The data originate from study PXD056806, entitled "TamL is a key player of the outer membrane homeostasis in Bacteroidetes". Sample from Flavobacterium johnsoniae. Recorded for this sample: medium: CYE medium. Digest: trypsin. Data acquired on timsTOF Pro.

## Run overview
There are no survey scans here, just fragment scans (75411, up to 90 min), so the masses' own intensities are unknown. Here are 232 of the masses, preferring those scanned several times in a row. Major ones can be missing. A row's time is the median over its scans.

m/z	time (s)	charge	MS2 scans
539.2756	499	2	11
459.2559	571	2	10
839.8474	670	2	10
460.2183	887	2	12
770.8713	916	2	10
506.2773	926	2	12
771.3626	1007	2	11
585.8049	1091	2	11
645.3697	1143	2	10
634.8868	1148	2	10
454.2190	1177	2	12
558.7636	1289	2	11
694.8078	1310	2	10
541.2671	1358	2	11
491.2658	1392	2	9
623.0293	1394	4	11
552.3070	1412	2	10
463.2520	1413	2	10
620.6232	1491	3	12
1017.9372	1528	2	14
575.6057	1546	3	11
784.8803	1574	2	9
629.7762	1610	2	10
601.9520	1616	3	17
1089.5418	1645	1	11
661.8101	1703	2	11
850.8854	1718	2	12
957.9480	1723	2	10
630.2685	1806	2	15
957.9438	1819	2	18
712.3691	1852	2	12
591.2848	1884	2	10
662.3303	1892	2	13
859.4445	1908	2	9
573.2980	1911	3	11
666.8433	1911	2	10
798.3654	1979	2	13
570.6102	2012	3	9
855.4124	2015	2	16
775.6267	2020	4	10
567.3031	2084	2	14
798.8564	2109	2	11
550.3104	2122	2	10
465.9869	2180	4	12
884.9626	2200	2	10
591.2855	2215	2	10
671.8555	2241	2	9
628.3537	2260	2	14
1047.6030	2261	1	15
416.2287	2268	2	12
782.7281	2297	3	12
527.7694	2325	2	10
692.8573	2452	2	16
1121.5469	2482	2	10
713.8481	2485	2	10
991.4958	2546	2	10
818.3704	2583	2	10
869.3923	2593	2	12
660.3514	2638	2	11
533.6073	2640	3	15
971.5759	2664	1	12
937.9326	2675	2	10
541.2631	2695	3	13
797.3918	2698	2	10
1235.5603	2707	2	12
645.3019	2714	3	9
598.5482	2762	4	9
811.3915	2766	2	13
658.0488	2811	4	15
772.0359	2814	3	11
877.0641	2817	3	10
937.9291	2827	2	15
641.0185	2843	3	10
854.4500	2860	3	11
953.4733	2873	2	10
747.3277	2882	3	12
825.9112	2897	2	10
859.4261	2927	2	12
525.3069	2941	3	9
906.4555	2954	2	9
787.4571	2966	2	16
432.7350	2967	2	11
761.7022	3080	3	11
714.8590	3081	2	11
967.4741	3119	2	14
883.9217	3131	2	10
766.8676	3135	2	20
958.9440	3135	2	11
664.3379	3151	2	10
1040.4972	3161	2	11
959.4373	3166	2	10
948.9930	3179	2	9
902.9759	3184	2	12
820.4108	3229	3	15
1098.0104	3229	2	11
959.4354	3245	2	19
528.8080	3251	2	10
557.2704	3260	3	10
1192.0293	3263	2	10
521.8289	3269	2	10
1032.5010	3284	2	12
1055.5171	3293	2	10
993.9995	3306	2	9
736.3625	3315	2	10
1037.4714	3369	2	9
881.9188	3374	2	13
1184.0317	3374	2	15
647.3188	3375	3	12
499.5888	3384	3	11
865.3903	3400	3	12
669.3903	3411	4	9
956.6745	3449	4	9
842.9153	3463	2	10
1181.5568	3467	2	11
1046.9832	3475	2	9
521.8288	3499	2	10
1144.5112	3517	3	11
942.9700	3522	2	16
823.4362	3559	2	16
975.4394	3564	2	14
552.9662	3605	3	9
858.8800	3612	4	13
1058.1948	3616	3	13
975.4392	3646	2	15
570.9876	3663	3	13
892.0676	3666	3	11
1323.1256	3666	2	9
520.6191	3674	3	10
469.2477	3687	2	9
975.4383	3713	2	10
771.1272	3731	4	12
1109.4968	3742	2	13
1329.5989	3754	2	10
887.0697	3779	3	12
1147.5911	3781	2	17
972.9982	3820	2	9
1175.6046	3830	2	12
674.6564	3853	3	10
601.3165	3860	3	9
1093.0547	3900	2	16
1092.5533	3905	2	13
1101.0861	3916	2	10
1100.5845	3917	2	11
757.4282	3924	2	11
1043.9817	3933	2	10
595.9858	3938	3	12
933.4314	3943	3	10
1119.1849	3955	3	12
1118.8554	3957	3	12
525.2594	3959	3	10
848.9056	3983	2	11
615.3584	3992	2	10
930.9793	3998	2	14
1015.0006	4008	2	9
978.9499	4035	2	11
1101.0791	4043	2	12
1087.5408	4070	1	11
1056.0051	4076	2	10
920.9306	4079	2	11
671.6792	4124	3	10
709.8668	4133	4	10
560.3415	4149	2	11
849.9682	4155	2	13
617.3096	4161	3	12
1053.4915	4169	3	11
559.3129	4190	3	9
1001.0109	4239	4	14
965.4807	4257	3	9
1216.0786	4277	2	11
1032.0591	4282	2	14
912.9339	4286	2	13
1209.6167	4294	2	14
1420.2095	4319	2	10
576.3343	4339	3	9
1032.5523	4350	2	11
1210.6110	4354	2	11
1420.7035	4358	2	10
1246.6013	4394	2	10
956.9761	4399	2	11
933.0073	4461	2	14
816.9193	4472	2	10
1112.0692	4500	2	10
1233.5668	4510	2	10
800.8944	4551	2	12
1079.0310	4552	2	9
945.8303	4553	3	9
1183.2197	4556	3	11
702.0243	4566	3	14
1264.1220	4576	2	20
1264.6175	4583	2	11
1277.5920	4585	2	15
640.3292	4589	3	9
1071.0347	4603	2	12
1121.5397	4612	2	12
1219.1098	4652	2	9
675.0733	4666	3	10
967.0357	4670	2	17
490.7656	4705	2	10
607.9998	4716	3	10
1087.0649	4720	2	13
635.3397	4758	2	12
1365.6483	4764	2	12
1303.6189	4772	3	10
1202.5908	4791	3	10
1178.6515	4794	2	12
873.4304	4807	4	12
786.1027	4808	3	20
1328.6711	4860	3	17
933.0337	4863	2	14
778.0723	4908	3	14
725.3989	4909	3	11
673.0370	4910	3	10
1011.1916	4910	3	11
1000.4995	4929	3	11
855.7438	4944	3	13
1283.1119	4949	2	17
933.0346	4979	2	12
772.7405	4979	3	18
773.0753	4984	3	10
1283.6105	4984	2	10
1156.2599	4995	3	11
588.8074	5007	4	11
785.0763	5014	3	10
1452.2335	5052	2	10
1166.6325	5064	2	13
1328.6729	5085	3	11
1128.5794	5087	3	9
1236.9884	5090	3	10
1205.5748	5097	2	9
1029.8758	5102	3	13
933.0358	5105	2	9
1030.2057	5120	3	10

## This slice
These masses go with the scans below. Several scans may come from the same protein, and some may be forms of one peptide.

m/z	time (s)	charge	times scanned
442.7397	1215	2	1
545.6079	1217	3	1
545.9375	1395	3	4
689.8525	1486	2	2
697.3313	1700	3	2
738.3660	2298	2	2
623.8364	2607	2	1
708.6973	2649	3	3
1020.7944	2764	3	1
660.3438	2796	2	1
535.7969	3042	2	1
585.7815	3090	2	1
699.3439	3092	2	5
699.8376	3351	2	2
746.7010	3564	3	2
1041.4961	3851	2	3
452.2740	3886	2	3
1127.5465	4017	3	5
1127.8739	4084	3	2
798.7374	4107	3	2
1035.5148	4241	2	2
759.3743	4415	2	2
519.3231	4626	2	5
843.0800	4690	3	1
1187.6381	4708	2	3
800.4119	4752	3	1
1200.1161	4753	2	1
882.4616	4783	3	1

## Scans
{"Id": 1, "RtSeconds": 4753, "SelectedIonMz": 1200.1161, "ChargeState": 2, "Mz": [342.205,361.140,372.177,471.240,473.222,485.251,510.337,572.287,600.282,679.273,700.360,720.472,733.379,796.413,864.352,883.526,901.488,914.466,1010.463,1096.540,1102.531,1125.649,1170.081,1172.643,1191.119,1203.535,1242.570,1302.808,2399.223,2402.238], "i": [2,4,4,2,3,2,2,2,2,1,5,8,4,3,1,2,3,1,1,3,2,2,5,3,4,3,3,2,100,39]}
Assigned peaks: 510.337 [y4], 720.472 [y6 +PI], 883.526 [y7 +Y], 1125.649 [y9 +LE], 342.205 [b3 +DLL], 471.240 [b4 +E], 600.282 [b5 +E], 796.413 [b7-H2O], 572.287 [a5], 1191.119 [precursor-H2O++]
Peptide candidates:
1. DLLEETISEEDLEYPIIHLK, probability 90%
Protein: DNA topoisomerase (ATP-hydrolyzing) (SAMN05444388_105218, A0A1M5P320)

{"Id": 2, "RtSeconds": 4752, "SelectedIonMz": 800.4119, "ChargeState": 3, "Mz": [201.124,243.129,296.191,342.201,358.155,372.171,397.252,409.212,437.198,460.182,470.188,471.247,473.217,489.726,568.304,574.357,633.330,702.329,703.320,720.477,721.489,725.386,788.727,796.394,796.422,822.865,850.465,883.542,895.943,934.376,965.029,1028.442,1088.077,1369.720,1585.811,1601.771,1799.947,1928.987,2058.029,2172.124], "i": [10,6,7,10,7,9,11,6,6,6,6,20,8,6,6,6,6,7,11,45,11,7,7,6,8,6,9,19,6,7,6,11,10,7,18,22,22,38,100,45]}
Same neutral mass as scan 1, at another charge and at about the same time. Recurring here: scan 1's b3, b4, y6 and y7.
Assigned peaks: 397.252 [y3 +HLK], 720.477 [y6 +PII], 883.542 [y7 +Y], 1369.720 [y11], 1585.811 [y13 +SE], 1799.947 [y15 +TI], 1928.987 [y16 +E], 2058.029 [y17 +E], 342.201 [b3 +DLL], 471.247 [b4 +E], 201.124 [a2]
Peptide candidates:
1. DLLEETISEEDLEYPIIHLK, probability 90%
Protein: DNA topoisomerase (ATP-hydrolyzing) (SAMN05444388_105218, A0A1M5P320)

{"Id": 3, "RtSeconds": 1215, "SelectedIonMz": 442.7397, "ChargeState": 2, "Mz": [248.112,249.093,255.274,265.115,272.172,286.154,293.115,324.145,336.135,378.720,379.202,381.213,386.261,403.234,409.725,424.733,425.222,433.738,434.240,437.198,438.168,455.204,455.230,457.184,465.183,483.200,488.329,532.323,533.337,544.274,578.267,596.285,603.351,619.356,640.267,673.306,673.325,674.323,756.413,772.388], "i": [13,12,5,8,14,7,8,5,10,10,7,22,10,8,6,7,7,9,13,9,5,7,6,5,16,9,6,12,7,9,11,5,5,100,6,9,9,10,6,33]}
Assigned peaks: 272.172 [y2 +PR], 532.323 [y4 +FL], 619.356 [y5 +S], 756.413 [y6 +H], 248.112 [b2-H2O], 336.135 [b3-NH3], 483.200 [b4-NH3], 596.285 [b5-NH3], 433.738 [precursor-H2O++]
Peptide candidates:
1. QHSFLPR, probability 99%
Protein: TonB-dependent siderophore receptor (Fjoh_4039, A5FCM0)

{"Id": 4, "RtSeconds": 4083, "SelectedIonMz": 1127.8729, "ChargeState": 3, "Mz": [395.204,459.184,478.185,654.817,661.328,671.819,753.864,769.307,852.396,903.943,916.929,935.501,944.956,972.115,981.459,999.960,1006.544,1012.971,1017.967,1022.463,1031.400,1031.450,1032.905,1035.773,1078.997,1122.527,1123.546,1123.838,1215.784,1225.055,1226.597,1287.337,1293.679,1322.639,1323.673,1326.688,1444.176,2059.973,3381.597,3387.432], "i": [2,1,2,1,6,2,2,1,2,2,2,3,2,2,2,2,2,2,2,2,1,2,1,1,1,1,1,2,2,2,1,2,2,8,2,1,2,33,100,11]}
Assigned peaks: 395.204 [y3 +GYR], 1322.639 [y13], 903.943 [y17++], 935.501 [b9], 1006.544 [b10 +A], 1226.597 [b12 +GY], 852.396 [b16++], 916.929 [b17++ +E], 2059.973 [b19 +QV], 1078.997 [b20++ +P], 1122.527 [b21++ +S], 3381.597 [precursor]
Peptide candidates:
1. TGALDHNLIAGYDYAQEQVPSGGSQLQ(+0.98)ATGYR, probability 30%
2. TGALDHNLIAGYDYAQEQVPSGGSQ(+0.98)LQATGYR, probability 25%
3. TGALDHNLIAGYDYAQEQVPSGGSQLQATGYR at M+1, probability 20%
4. TGALDHNLIAGYDYAQEQVPSGGSQLQATGYR(+0.98), probability 5%
5. other, probability 20%
Protein: TonB-dependent siderophore receptor (Fjoh_4039, A5FCM0)

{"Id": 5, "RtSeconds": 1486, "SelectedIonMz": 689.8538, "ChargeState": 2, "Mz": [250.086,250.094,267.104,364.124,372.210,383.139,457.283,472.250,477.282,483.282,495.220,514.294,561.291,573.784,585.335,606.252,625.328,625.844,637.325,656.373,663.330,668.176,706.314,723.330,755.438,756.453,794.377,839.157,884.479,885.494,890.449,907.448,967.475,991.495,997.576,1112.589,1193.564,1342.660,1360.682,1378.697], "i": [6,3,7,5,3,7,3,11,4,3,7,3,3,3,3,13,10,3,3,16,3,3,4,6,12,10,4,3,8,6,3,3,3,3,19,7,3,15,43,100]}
Assigned peaks: 472.250 [y4], 585.335 [y5 +L], 656.373 [y6 +A], 755.438 [y7 +V], 884.479 [y8 +E], 997.576 [y9 +I], 1112.589 [y10 +D], 625.328 [y11++ +H], 267.104 [b2 +EH], 495.220 [b4 +DI], 723.330 [b6 +EV], 794.377 [b7 +A], 907.448 [b8 +L], 364.124 [b3-H2O], 606.252 [b5-H2O], 1378.697 [precursor]
Peptide candidates:
1. EHDIEVALTHSK, probability 99%
Protein: DNA topoisomerase (ATP-hydrolyzing) (SAMN05444388_105218, A0A1M5P320)

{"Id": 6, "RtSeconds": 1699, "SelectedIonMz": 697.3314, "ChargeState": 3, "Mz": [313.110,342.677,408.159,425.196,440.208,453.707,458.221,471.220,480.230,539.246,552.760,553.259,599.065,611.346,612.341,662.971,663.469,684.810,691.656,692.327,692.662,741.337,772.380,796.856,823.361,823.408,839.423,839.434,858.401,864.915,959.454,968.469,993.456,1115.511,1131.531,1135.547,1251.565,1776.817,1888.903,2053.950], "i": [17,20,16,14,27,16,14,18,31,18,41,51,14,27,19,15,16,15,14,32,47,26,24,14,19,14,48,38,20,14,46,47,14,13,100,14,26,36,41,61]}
Assigned peaks: 611.346 [y5], 839.423 [y7 +NN], 968.469 [y8 +E], 1131.531 [y9 +Y], 1888.903 [y16], 858.401 [b8], 959.454 [b9 +T], 480.230 [b9++], 1251.565 [b11 +YE], 796.856 [b14++ +NNL], 993.456 [y17-NH3++], 471.220 [b9-H2O++], 552.760 [b10-H2O++], 691.656 [precursor-NH3+++], 553.259 [b10-H2O++ 13C]
Peptide candidates:
1. SNLDRGQSTYENNLYSTK, probability 90%
Protein: TonB-dependent siderophore receptor (Fjoh_4039, A5FCM0)

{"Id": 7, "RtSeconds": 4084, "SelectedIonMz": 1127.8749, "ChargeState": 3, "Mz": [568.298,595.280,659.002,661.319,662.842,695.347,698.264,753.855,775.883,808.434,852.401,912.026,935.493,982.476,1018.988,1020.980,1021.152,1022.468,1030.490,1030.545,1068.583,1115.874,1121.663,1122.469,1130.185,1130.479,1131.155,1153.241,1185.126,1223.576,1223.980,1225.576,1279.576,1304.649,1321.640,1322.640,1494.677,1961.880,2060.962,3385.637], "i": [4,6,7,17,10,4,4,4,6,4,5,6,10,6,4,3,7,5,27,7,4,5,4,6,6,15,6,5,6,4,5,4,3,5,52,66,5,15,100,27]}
Assigned peaks: 695.347 [y6], 808.434 [y7 +L], 1321.640 [y13], 661.319 [y13++], 1223.576 [y23++], 595.280 [b6], 935.493 [b9 +NLI], 852.401 [b16++], 1030.490 [b19++ +EQV], 1322.640 [y13 13C]
Peptide candidates:
1. TGALDHNLIAGYDYAQEQVPSGGSQLQATGYR at M+1, probability 40%
2. TGALDHNLIAGYDYAQEQ(+0.98)VPSGGSQLQATGYR, probability 15%
3. other, probability 45%
A deamidated peptide is hard to tell from a heavier isotope of the unmodified one.
Protein: TonB-dependent siderophore receptor (Fjoh_4039, A5FCM0), if the peptide is right

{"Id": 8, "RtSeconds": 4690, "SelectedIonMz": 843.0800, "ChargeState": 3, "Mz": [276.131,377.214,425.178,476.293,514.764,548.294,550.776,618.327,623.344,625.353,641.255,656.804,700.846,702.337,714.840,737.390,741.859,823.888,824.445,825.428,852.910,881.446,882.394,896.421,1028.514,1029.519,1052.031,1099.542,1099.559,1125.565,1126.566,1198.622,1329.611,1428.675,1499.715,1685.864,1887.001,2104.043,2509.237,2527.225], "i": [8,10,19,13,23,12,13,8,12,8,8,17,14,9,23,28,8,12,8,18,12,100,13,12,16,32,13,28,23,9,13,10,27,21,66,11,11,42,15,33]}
Assigned peaks: 377.214 [y3 +TTR], 623.344 [y5 +FV], 737.390 [y6 +N], 881.446 [y8 +GS], 1028.514 [y9 +F], 514.764 [y9++], 1099.559 [y10 +A], 1198.622 [y11 +V], 1887.001 [y18], 1052.031 [y20++ +TD], 1125.565 [y21++ +F], 425.178 [b3 +YNF], 641.255 [b5 +TD], 882.394 [b8 +GAL], 1329.611 [b12], 1428.675 [b13 +V], 714.840 [b13++], 1499.715 [b14 +A], 823.888 [b15++ +F], 656.804 [b12-NH3++], 741.859 [b14-NH3++], 2527.225 [precursor]
Peptide candidates:
1. YNFTDGALKDFGVAFGSNFVTTR, probability 99%
Protein: TonB-dependent siderophore receptor (Fjoh_4039, A5FCM0)

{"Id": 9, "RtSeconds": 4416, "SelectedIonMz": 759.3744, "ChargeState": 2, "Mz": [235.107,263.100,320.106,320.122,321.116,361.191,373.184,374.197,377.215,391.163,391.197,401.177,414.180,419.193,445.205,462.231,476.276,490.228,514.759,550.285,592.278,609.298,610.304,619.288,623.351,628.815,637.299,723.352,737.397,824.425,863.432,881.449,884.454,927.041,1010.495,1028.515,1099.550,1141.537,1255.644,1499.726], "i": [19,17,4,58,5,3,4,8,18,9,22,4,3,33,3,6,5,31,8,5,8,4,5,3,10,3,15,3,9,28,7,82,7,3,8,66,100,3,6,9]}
Relative to scan 8, the neutral mass is about 1009.48 Da lighter. Shared peaks include scan 8's y3, y5, y6, y8, y9, y9++ and y10. Moved by the same mass: that scan's b12 to 320.122 (b3 here), b13 to 419.193 (b4 here), b14 to 490.228 (b5 here).
Assigned peaks: 377.215 [y3 +TTR], 476.276 [y4 +V], 623.351 [y5 +F], 737.397 [y6 +N], 824.425 [y7 +S], 881.449 [y8 +G], 1028.515 [y9 +F], 514.759 [y9++], 1099.550 [y10 +A], 550.285 [y10++], 1255.644 [y12 +GV], 263.100 [b2 +DF], 320.122 [b3 +G], 419.193 [b4 +V], 490.228 [b5 +A], 637.299 [b6 +F], 1141.537 [b11], 863.432 [y8-H2O], 1010.495 [y9-H2O], 401.177 [b4-H2O], 619.288 [b6-H2O], 235.107 [a2], 391.197 [a4]
Peptide candidates:
1. DFGVAFGSNFVTTR, probability 99%
Protein: TonB-dependent siderophore receptor (Fjoh_4039, A5FCM0)

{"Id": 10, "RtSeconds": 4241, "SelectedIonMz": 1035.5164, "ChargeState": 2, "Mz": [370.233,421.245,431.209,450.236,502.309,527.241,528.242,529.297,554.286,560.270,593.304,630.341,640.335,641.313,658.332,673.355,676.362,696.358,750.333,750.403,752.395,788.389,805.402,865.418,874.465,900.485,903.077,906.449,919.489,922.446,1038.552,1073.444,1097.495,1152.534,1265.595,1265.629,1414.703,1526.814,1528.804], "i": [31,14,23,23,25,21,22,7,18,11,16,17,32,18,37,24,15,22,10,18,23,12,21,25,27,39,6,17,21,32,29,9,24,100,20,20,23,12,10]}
Assigned peaks: 750.403 [y8], 865.418 [y9 +D], 922.446 [y10 +G], 1152.534 [y12 +TE], 1265.629 [y13 +I], 658.332 [b6], 805.402 [b7 +F], 527.241 [b5-H2O], 640.335 [b6-H2O], 641.313 [b6-NH3], 788.389 [b7-NH3], 900.485 [b8-H2O], 630.341 [a6], 431.209 [internal-LEST]
Peptide candidates:
1. NLESTLFITEGDSASGSITK, probability 90%
Protein: DNA topoisomerase (ATP-hydrolyzing) (SAMN05444388_105218, A0A1M5P320)

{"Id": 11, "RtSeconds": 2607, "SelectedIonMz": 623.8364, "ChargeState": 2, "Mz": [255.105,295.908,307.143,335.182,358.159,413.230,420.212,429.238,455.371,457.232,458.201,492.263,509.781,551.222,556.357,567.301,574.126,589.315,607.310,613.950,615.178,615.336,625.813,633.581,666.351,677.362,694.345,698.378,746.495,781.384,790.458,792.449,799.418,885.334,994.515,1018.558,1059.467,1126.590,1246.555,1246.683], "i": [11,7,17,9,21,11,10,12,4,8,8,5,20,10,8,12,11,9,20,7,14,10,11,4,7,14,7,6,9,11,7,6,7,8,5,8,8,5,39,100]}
Assigned peaks: 677.362 [y6], 790.458 [y7 +L], 1018.558 [y9 +EV], 509.781 [y9++], 567.301 [y10++ +D], 358.159 [b3 +IDE], 457.232 [b4 +V], 615.336 [precursor-NH3++]
Peptide candidates:
1. IDEVLDKVGMK, probability 99%
Protein: Cell division ATP-binding protein FtsE (Fjoh_2245, A5FHQ2)

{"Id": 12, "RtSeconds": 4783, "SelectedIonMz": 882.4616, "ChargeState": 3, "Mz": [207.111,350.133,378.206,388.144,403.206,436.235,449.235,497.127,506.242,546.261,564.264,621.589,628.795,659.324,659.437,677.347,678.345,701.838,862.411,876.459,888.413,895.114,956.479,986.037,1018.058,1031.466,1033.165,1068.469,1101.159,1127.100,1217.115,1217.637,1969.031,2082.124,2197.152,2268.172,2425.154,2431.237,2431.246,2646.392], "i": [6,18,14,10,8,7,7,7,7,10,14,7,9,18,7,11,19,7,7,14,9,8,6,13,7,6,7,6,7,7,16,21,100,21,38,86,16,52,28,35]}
Assigned peaks: 1969.031 [y18], 2082.124 [y19 +L], 2197.152 [y20 +D], 2268.172 [y21 +A], 2431.237 [y22 +Y], 378.206 [b3 +TLY], 449.235 [b4 +A], 564.264 [b5 +D], 677.347 [b6 +L], 546.261 [b5-H2O], 876.459 [precursor-H2O+++], 350.133 [internal-YAD]
Peptide candidates:
1. TLYADLPLTEGEAHIVDFDLATLK, probability 30%
2. TLYADLPLTEGEGHIVEFDLATLK, probability 25%
3. other, probability 45%
The evidence is split between these peptides.
Protein: Cell division ATP-binding protein FtsE (Fjoh_2245, A5FHQ2), if the peptide is right

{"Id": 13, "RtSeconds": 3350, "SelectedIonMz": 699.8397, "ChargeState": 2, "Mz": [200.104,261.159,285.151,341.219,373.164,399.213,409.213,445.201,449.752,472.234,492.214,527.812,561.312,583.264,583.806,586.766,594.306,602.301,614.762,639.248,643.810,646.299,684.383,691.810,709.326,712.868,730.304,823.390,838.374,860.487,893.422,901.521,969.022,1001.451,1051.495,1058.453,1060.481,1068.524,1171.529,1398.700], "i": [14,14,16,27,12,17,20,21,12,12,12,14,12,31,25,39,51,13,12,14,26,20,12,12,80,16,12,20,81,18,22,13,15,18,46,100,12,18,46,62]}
Assigned peaks: 409.213 [y3 +SFR], 594.306 [y5 +AN], 709.326 [y6 +N(+0.98)], 838.374 [y7 +E], 1001.451 [y8 +Y], 1058.453 [y9 +G], 1171.529 [y10 +L], 341.219 [b3 +LNL], 561.312 [b5 +GY], 492.214 [y8-H2O++]
Peptide candidates:
1. LNLGYEN(+0.98)ANSFR, probability 95%
2. LNLGYENAN(+0.98)SFR, probability 5%
The doubt is over which residue is modified.
Protein: TonB-dependent siderophore receptor (Fjoh_4039, A5FCM0)

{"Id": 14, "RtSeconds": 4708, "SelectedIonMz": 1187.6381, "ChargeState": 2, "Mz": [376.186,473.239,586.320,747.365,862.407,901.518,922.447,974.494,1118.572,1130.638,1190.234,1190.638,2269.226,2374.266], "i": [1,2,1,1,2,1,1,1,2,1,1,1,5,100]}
Assigned peaks: 376.186 [y3 +NDK], 473.239 [y4 +P], 586.320 [y5 +L], 747.365 [b6], 974.494 [b8 +NI], 2374.266 [precursor]
Peptide candidates:
1. DLQFDKNIVIAPSLSFLPNDK, probability 90%
Protein: TonB-dependent siderophore receptor (Fjoh_4039, A5FCM0)

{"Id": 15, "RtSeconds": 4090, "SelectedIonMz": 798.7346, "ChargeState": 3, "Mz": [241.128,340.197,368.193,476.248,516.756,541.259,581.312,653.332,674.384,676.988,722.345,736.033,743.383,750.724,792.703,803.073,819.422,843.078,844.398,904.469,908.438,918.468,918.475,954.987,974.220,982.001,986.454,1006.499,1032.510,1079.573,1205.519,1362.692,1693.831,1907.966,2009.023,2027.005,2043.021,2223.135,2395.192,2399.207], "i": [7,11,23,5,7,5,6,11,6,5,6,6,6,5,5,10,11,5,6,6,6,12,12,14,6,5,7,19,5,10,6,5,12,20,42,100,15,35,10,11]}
Assigned peaks: 674.384 [y6], 918.468 [y8 +PM(+15.99)], 1032.510 [y9 +N], 516.756 [y9++], 2027.005 [y18], 2223.135 [y20 +PV], 368.193 [b4], 1362.692 [b13], 2009.023 [y18-H2O], 241.128 [a3], 340.197 [a4]
Peptide candidates:
1. GNPVPNVAHFDLTNPM(+15.99)ASQQLK, probability 60%
2. other, probability 40%
Protein: TonB-dependent siderophore receptor (Fjoh_4039, A5FCM0), if the peptide is right

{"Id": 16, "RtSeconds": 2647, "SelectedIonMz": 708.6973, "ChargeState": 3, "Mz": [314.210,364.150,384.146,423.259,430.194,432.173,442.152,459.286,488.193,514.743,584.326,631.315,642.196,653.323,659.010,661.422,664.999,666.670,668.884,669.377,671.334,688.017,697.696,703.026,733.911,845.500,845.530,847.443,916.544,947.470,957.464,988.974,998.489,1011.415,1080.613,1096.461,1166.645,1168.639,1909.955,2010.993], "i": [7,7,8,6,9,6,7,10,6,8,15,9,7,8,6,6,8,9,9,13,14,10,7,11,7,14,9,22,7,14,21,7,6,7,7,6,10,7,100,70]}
Assigned peaks: 459.286 [y4], 845.500 [y8], 423.259 [y8++], 916.544 [y9 +A], 1166.645 [y11 +SY], 668.884 [y13++ +AV], 847.443 [y16++ +NNE], 1909.955 [y18 +SE], 2010.993 [y19 +T], 703.026 [precursor-NH3+++], 432.173 [internal-TSEN]
Peptide candidates:
1. ITSENNEAVSYASVSIKSPK, probability 90%
Protein: TonB-dependent siderophore receptor (Fjoh_4039, A5FCM0)

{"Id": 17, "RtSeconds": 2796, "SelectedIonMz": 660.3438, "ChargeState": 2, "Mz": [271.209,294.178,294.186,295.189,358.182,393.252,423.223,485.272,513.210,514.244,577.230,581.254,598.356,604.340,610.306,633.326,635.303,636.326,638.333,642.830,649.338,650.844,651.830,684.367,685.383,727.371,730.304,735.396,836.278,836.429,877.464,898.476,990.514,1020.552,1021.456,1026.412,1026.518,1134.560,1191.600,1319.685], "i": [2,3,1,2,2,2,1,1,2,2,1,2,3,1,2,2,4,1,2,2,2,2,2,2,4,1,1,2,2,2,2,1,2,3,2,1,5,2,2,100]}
Assigned peaks: 294.178 [y2 +FK], 423.223 [y3 +E], 635.303 [y5 +PD], 1134.560 [y10], 1191.600 [y11 +G], 485.272 [b5], 598.356 [b6 +I], 685.383 [b7 +S], 1026.518 [b10 +PDE], 271.209 [a3], 651.830 [precursor-NH3++], 1319.685 [precursor]
Peptide candidates:
1. KGLGEISPDEFK, probability 99%
Protein: DNA topoisomerase (ATP-hydrolyzing) (SAMN05444388_105218, A0A1M5P320)

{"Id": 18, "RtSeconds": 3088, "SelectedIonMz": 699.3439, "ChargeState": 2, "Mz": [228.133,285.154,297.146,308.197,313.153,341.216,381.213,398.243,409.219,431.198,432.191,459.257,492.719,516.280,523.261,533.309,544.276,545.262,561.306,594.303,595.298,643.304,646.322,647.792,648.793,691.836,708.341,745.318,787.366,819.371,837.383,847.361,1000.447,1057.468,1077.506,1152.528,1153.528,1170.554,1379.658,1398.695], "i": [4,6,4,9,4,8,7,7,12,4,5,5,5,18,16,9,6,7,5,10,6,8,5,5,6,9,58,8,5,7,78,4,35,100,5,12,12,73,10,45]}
Against scan 13, the neutral mass is about 0.99 Da lighter. The peaks in common include scan 13's b3, b5, y3 and y5. Moved by the same mass: that scan's y6 to 708.341, y7 to 837.383, y8 to 1000.447, y9 to 1057.468, y10 to 1170.554.
Assigned peaks: 409.219 [y3 +SFR], 523.261 [y4 +N], 594.303 [y5 +A], 708.341 [y6 +N], 837.383 [y7 +E], 1000.447 [y8 +Y], 1057.468 [y9 +G], 1170.554 [y10 +L], 228.133 [b2 +LN], 341.216 [b3 +L], 398.243 [b4 +G], 561.306 [b5 +Y], 819.371 [y7-H2O], 1153.528 [y10-NH3], 381.213 [b4-NH3], 544.276 [b5-NH3], 787.366 [b7-NH3], 533.309 [a5], 285.154 [internal-NLG]
Peptide candidates:
1. LNLGYENANSFR, probability 99%
Protein: TonB-dependent siderophore receptor (Fjoh_4039, A5FCM0)

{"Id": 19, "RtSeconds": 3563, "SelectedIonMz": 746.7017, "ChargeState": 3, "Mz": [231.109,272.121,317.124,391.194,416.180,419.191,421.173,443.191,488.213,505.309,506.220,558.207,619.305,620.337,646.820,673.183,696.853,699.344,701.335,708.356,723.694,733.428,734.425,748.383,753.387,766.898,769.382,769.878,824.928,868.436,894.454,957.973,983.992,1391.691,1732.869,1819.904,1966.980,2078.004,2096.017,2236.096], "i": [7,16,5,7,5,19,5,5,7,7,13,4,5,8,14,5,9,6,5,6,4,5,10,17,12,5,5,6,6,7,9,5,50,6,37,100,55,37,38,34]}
Assigned peaks: 505.309 [y4], 620.337 [y5 +D], 733.428 [y6 +I], 646.820 [y11++], 1391.691 [y12 +V], 1732.869 [y16], 1819.904 [y17 +S], 1966.980 [y18 +F], 983.992 [y18++], 2096.017 [y19 +E], 699.344 [y19+++], 272.121 [b3 +AAE], 419.191 [b4 +F], 506.220 [b5 +S], 2078.004 [y19-H2O], 488.213 [b5-H2O], 421.173 [internal-EFSG]
Peptide candidates:
1. AAEFSGGNLVSEEDVIDTTKR, probability 90%
Protein: DNA topoisomerase (ATP-hydrolyzing) (SAMN05444388_105218, A0A1M5P320)

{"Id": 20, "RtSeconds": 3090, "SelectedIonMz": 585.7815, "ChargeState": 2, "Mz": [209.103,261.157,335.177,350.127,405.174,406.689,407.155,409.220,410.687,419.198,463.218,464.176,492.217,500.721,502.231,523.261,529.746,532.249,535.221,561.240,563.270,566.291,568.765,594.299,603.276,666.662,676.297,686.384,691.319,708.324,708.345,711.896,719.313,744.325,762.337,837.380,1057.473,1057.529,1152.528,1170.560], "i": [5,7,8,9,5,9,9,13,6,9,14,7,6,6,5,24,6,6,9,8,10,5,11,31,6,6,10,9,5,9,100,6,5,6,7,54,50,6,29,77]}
Against scan 18, the neutral mass is about 227.12 Da lighter. Recurring here: that scan's y3, y4, y5, y6, y7 and y9.
Assigned peaks: 409.220 [y3 +SFR], 523.261 [y4 +N], 594.299 [y5 +A], 708.345 [y6 +N], 837.380 [y7 +E], 419.198 [y7++], 500.721 [y8++ +Y], 1057.473 [y9 +G], 463.218 [b4], 762.337 [b7 +NAN], 691.319 [y6-NH3], 410.687 [y7-NH3++], 492.217 [y8-NH3++], 744.325 [b7-H2O], 1170.560 [precursor], 407.155 [internal-YEN], 464.176 [internal-GYEN]
Peptide candidates:
1. LGYENANSFR, probability 99%
Protein: TonB-dependent siderophore receptor (Fjoh_4039, A5FCM0)

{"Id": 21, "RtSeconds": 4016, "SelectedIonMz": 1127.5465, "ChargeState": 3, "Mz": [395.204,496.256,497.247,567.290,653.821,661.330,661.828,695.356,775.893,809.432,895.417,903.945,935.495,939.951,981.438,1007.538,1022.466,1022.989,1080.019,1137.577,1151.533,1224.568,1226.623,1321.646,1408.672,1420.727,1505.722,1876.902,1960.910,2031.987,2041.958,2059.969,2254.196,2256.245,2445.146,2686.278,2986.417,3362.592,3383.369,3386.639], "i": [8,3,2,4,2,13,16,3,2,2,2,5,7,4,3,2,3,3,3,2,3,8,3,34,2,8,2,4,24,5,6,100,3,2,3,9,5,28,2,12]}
Assigned peaks: 395.204 [y3 +GYR], 496.256 [y4 +T], 567.290 [y5 +A], 695.356 [y6 +Q], 1137.577 [y11], 1321.646 [y13 +PS], 661.330 [y13++], 1420.727 [y14 +V], 1876.902 [y18], 935.495 [b9], 1226.623 [b12 +AGY], 1960.910 [b18], 2059.969 [b19 +V], 2445.146 [b24], 2686.278 [b26 +QL], 2986.417 [b29 +QAT], 2041.958 [b19-H2O], 2031.987 [a19], 661.828 [y13++ 13C]
Peptide candidates:
1. TGALDHNLIAGYDYAQEQVPSGGSQLQATGYR, probability 90%
Protein: TonB-dependent siderophore receptor (Fjoh_4039, A5FCM0)

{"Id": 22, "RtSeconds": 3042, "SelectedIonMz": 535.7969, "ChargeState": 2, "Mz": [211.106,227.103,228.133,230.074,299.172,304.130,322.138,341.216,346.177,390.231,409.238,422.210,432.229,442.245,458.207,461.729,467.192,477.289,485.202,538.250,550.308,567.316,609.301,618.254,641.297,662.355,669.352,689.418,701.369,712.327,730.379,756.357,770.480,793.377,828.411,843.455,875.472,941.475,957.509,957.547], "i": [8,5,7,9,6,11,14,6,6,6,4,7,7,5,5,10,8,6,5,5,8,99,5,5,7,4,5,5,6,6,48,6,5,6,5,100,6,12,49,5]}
Assigned peaks: 409.238 [y3 +YVK], 567.316 [y5 +GT], 730.379 [y6 +Y], 843.455 [y7 +L], 957.509 [y8 +N], 228.133 [b2 +IN], 341.216 [b3 +L], 662.355 [b6 +YGT], 211.106 [b2-NH3], 304.130 [internal-YGT-H2O], 322.138 [internal-YGT], 485.202 [internal-YGTY]
Peptide candidates:
1. INLYGTYVK, probability 99%
Protein: TonB-dependent siderophore receptor (Fjoh_4039, A5FCM0)

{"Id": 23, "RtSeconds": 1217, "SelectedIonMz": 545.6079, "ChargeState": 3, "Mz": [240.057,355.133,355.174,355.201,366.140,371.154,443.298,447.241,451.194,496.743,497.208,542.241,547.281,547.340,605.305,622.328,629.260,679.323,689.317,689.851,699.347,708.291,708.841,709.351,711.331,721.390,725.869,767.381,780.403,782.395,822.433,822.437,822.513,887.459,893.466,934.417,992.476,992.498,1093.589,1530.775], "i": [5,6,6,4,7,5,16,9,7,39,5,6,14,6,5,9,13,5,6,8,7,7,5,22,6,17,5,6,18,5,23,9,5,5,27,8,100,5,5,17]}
Assigned peaks: 443.298 [y4], 721.390 [y6 +YD], 822.437 [y7 +T], 893.466 [y8 +A], 447.241 [y8++], 1093.589 [y10 +SI], 689.851 [y13++ +NNG], 629.260 [b7]
Peptide candidates:
1. NAANNGSIATYDPAKK, probability 90%
Protein: TonB-dependent siderophore receptor (Fjoh_4039, A5FCM0)

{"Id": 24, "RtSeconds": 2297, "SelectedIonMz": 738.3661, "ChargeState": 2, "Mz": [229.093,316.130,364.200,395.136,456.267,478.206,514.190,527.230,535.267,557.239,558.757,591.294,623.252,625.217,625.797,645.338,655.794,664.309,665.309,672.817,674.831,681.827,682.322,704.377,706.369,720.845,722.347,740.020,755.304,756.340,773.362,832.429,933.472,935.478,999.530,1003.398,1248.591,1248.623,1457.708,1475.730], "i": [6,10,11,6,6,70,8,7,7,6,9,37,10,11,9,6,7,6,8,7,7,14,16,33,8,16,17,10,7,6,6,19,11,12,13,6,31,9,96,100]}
Assigned peaks: 478.206 [y4], 591.294 [y5 +L], 704.377 [y6 +L], 832.429 [y7 +Q], 933.472 [y8 +T], 1248.591 [y12], 681.827 [y13++ +N], 672.817 [y13-H2O++], 1475.730 [precursor], 229.093 [internal-NGG]
Peptide candidates:
1. INGGSNTQLLN(+0.98)GMR, probability 90%
Protein: TonB-dependent siderophore receptor (Fjoh_4039, A5FCM0)

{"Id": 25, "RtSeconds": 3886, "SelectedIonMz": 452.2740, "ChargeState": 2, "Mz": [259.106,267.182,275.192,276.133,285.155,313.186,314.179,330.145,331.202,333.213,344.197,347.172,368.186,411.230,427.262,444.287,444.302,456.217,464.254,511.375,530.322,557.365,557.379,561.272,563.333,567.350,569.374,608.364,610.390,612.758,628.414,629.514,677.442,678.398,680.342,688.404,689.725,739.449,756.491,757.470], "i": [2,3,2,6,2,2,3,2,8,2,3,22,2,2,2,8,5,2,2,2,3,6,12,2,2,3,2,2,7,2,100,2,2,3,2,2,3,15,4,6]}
Assigned peaks: 331.202 [y3 +GVR], 444.287 [y4 +I], 557.379 [y5 +L], 628.414 [y6 +A], 276.133 [b2 +FQ], 347.172 [b3 +A], 314.179 [y3-NH3], 427.262 [y4-NH3], 739.449 [y7-NH3], 259.106 [b2-NH3], 330.145 [b3-NH3], 313.186 [internal-QAL]
Peptide candidates:
1. FQALIGVR, probability 98%
Protein: TonB-dependent siderophore receptor (Fjoh_4039, A5FCM0)

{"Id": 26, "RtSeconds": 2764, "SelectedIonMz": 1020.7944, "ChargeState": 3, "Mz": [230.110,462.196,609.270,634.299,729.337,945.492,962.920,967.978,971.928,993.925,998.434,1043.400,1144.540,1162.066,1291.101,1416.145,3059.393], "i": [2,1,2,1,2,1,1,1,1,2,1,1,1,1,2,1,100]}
Assigned peaks: 945.492 [y9], 1162.066 [y21++], 1291.101 [y23++ +EE], 1416.145 [y25++ +YS], 230.110 [b2 +TQ], 462.196 [b4-H2O]
Peptide candidates:
1. TQYSEEYHSFVN(+0.98)GQNTTQGGTHLAAYR, probability 25%
2. TQYSEEYHSFVNGQNTTQ(+0.98)GGTHLAAYR, probability 5%
3. TQYSEEYHSFVNGQN(+0.98)TTQGGTHLAAYR, probability 5%
4. other, probability 65%
The doubt is over which residue is modified.
Protein: DNA topoisomerase (ATP-hydrolyzing) (SAMN05444388_105218, A0A1M5P320), if the peptide is right

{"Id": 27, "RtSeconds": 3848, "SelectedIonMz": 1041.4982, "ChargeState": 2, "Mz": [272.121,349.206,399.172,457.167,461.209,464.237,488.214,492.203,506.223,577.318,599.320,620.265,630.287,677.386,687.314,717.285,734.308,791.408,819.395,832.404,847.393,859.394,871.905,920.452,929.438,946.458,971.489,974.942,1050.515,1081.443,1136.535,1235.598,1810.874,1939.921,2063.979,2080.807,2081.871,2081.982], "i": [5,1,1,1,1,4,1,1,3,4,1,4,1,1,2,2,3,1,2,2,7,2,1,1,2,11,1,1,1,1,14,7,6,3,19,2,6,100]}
Against scan 19, this peptide measures about 156.10 Da lighter. Shared peaks include that scan's b3 and b5. Shifted by that mass: scan 19's y4 to 349.206 (y3 here), y5 to 464.237 (y4 here), y6 to 577.318 (y5 here), y12 to 1235.598 (y11 here), y18 to 1810.874 (y17 here).
Assigned peaks: 349.206 [y3 +TTK], 464.237 [y4 +D], 577.318 [y5 +I], 791.408 [y7 +DV], 920.452 [y8 +E], 1136.535 [y10 +SE], 1235.598 [y11 +V], 832.404 [y16++], 1810.874 [y17 +F], 1939.921 [y18 +E], 272.121 [b3 +AAE], 506.223 [b5 +FS], 620.265 [b7 +GG], 734.308 [b8 +N], 847.393 [b9 +L], 946.458 [b10 +V], 488.214 [b5-H2O], 717.285 [b8-NH3], 929.438 [b10-NH3], 819.395 [a9], 2081.982 [precursor]
Peptide candidates:
1. AAEFSGGNLVSEEDVIDTTK, probability 99%
Protein: DNA topoisomerase (ATP-hydrolyzing) (SAMN05444388_105218, A0A1M5P320)

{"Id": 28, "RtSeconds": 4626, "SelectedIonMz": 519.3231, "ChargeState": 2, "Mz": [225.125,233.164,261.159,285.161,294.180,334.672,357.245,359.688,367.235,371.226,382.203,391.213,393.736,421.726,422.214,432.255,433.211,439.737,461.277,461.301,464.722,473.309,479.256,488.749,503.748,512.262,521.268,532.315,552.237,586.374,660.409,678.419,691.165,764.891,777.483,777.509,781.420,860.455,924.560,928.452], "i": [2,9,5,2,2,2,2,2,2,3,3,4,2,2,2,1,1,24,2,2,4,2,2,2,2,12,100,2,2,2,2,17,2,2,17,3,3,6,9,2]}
Assigned peaks: 294.180 [y2 +FK], 678.419 [y6], 777.483 [y7 +V], 924.560 [y8 +F], 261.159 [b2 +LF], 461.277 [b4 +VT], 660.409 [y6-H2O], 233.164 [a2], 371.226 [internal-VTVA]
Peptide candidates:
1. LFVTVALFK, probability 99%
Protein: TonB-dependent siderophore receptor (Fjoh_4039, A5FCM0)

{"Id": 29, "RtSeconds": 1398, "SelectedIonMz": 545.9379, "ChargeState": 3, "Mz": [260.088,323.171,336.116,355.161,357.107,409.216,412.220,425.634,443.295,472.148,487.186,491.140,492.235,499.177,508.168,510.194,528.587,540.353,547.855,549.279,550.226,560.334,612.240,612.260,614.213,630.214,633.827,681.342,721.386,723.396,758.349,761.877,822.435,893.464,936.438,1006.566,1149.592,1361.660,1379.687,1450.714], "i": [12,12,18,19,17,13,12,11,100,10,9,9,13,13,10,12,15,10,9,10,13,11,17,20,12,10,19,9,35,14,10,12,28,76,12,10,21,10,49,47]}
Relative to scan 23, this peptide measures about 0.99 Da heavier. The peaks in common include scan 23's y4, y6, y7 and y8.
Assigned peaks: 443.295 [y4], 721.386 [y6 +YD], 822.435 [y7 +T], 893.464 [y8 +A], 1006.566 [y9 +I], 1379.687 [y13], 1450.714 [y14 +A], 1361.660 [y13-H2O], 681.342 [y13-H2O++], 612.240 [b7-H2O], 260.088 [internal-N(+0.98)GS], 412.220 [internal-DPAK]
Peptide candidates:
1. NAANN(+0.98)GSIATYDPAKK, probability 55%
2. N(+0.98)AANNGSIATYDPAKK, probability 20%
3. NAAN(+0.98)NGSIATYDPAKK, probability 10%
The doubt is over which residue is modified.
Protein: TonB-dependent siderophore receptor (Fjoh_4039, A5FCM0)

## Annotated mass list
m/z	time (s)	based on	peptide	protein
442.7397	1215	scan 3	QHSFLPR	TonB-dependent siderophore receptor (A5FCM0)
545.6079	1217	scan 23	NAANNGSIATYDPAKK	TonB-dependent siderophore receptor (A5FCM0)
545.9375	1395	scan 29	NAANN(+0.98)GSIATYDPAKK (site uncertain)	TonB-dependent siderophore receptor (A5FCM0)
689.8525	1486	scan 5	EHDIEVALTHSK	DNA topoisomerase (ATP-hydrolyzing) (A0A1M5P320)
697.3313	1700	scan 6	SNLDRGQSTYENNLYSTK	TonB-dependent siderophore receptor (A5FCM0)
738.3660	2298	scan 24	INGGSNTQLLN(+0.98)GMR	TonB-dependent siderophore receptor (A5FCM0)
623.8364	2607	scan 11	IDEVLDKVGMK	Cell division ATP-binding protein FtsE (A5FHQ2)
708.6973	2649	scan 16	ITSENNEAVSYASVSIKSPK	TonB-dependent siderophore receptor (A5FCM0)
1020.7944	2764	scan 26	TQYSEEYHSFVN(+0.98)GQNTTQGGTHLAAYR (only a guess)	DNA topoisomerase (ATP-hydrolyzing) (A0A1M5P320), if the peptide is right
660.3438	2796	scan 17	KGLGEISPDEFK	DNA topoisomerase (ATP-hydrolyzing) (A0A1M5P320)
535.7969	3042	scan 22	INLYGTYVK	TonB-dependent siderophore receptor (A5FCM0)
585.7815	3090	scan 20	LGYENANSFR	TonB-dependent siderophore receptor (A5FCM0)
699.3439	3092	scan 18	LNLGYENANSFR	TonB-dependent siderophore receptor (A5FCM0)
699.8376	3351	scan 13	LNLGYEN(+0.98)ANSFR (site uncertain)	TonB-dependent siderophore receptor (A5FCM0)
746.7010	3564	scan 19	AAEFSGGNLVSEEDVIDTTKR	DNA topoisomerase (ATP-hydrolyzing) (A0A1M5P320)
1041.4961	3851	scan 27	AAEFSGGNLVSEEDVIDTTK	DNA topoisomerase (ATP-hydrolyzing) (A0A1M5P320)
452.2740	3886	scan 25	FQALIGVR	TonB-dependent siderophore receptor (A5FCM0)
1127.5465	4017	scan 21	TGALDHNLIAGYDYAQEQVPSGGSQLQATGYR	TonB-dependent siderophore receptor (A5FCM0)
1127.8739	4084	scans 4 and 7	TGALDHNLIAGYDYAQEQVPSGGSQLQATGYR at M+1 (only a guess)	TonB-dependent siderophore receptor (A5FCM0), if the peptide is right
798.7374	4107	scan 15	GNPVPNVAHFDLTNPM(+15.99)ASQQLK (uncertain)	TonB-dependent siderophore receptor (A5FCM0), if the peptide is right
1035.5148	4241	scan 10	NLESTLFITEGDSASGSITK	DNA topoisomerase (ATP-hydrolyzing) (A0A1M5P320)
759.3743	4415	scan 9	DFGVAFGSNFVTTR	TonB-dependent siderophore receptor (A5FCM0)
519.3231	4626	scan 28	LFVTVALFK	TonB-dependent siderophore receptor (A5FCM0)
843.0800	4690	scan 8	YNFTDGALKDFGVAFGSNFVTTR	TonB-dependent siderophore receptor (A5FCM0)
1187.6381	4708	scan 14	DLQFDKNIVIAPSLSFLPNDK	TonB-dependent siderophore receptor (A5FCM0)
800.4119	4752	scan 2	DLLEETISEEDLEYPIIHLK	DNA topoisomerase (ATP-hydrolyzing) (A0A1M5P320)
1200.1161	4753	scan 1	DLLEETISEEDLEYPIIHLK	DNA topoisomerase (ATP-hydrolyzing) (A0A1M5P320)
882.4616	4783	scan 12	TLYADLPLTEGEAHIVDFDLATLK (only a guess)	Cell division ATP-binding protein FtsE (A5FHQ2), if the peptide is right

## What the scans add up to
- Scans 1, 2, 5, 10, 17, 19 and 27: 6 peptides of DNA topoisomerase (ATP-hydrolyzing) (SAMN05444388_105218, A0A1M5P320). These scans cover residues 139-159, 214-245, 409-428 and 558-569 of its 622 residues. Scan 26 may belong here too.
- Scans 3, 4, 6, 8, 9, 13, 14, 16, 18, 20, 21, 22, 23, 24, 25, 28 and 29: 14 peptides of TonB-dependent siderophore receptor (Fjoh_4039, A5FCM0). These scans cover residues 27-46, 181-194, 276-308, 322-339, 433-480, 543-550, 570-576, 587-595, 635-643 and 725-747 of its 814 residues. Scans 7 and 15 may belong here too.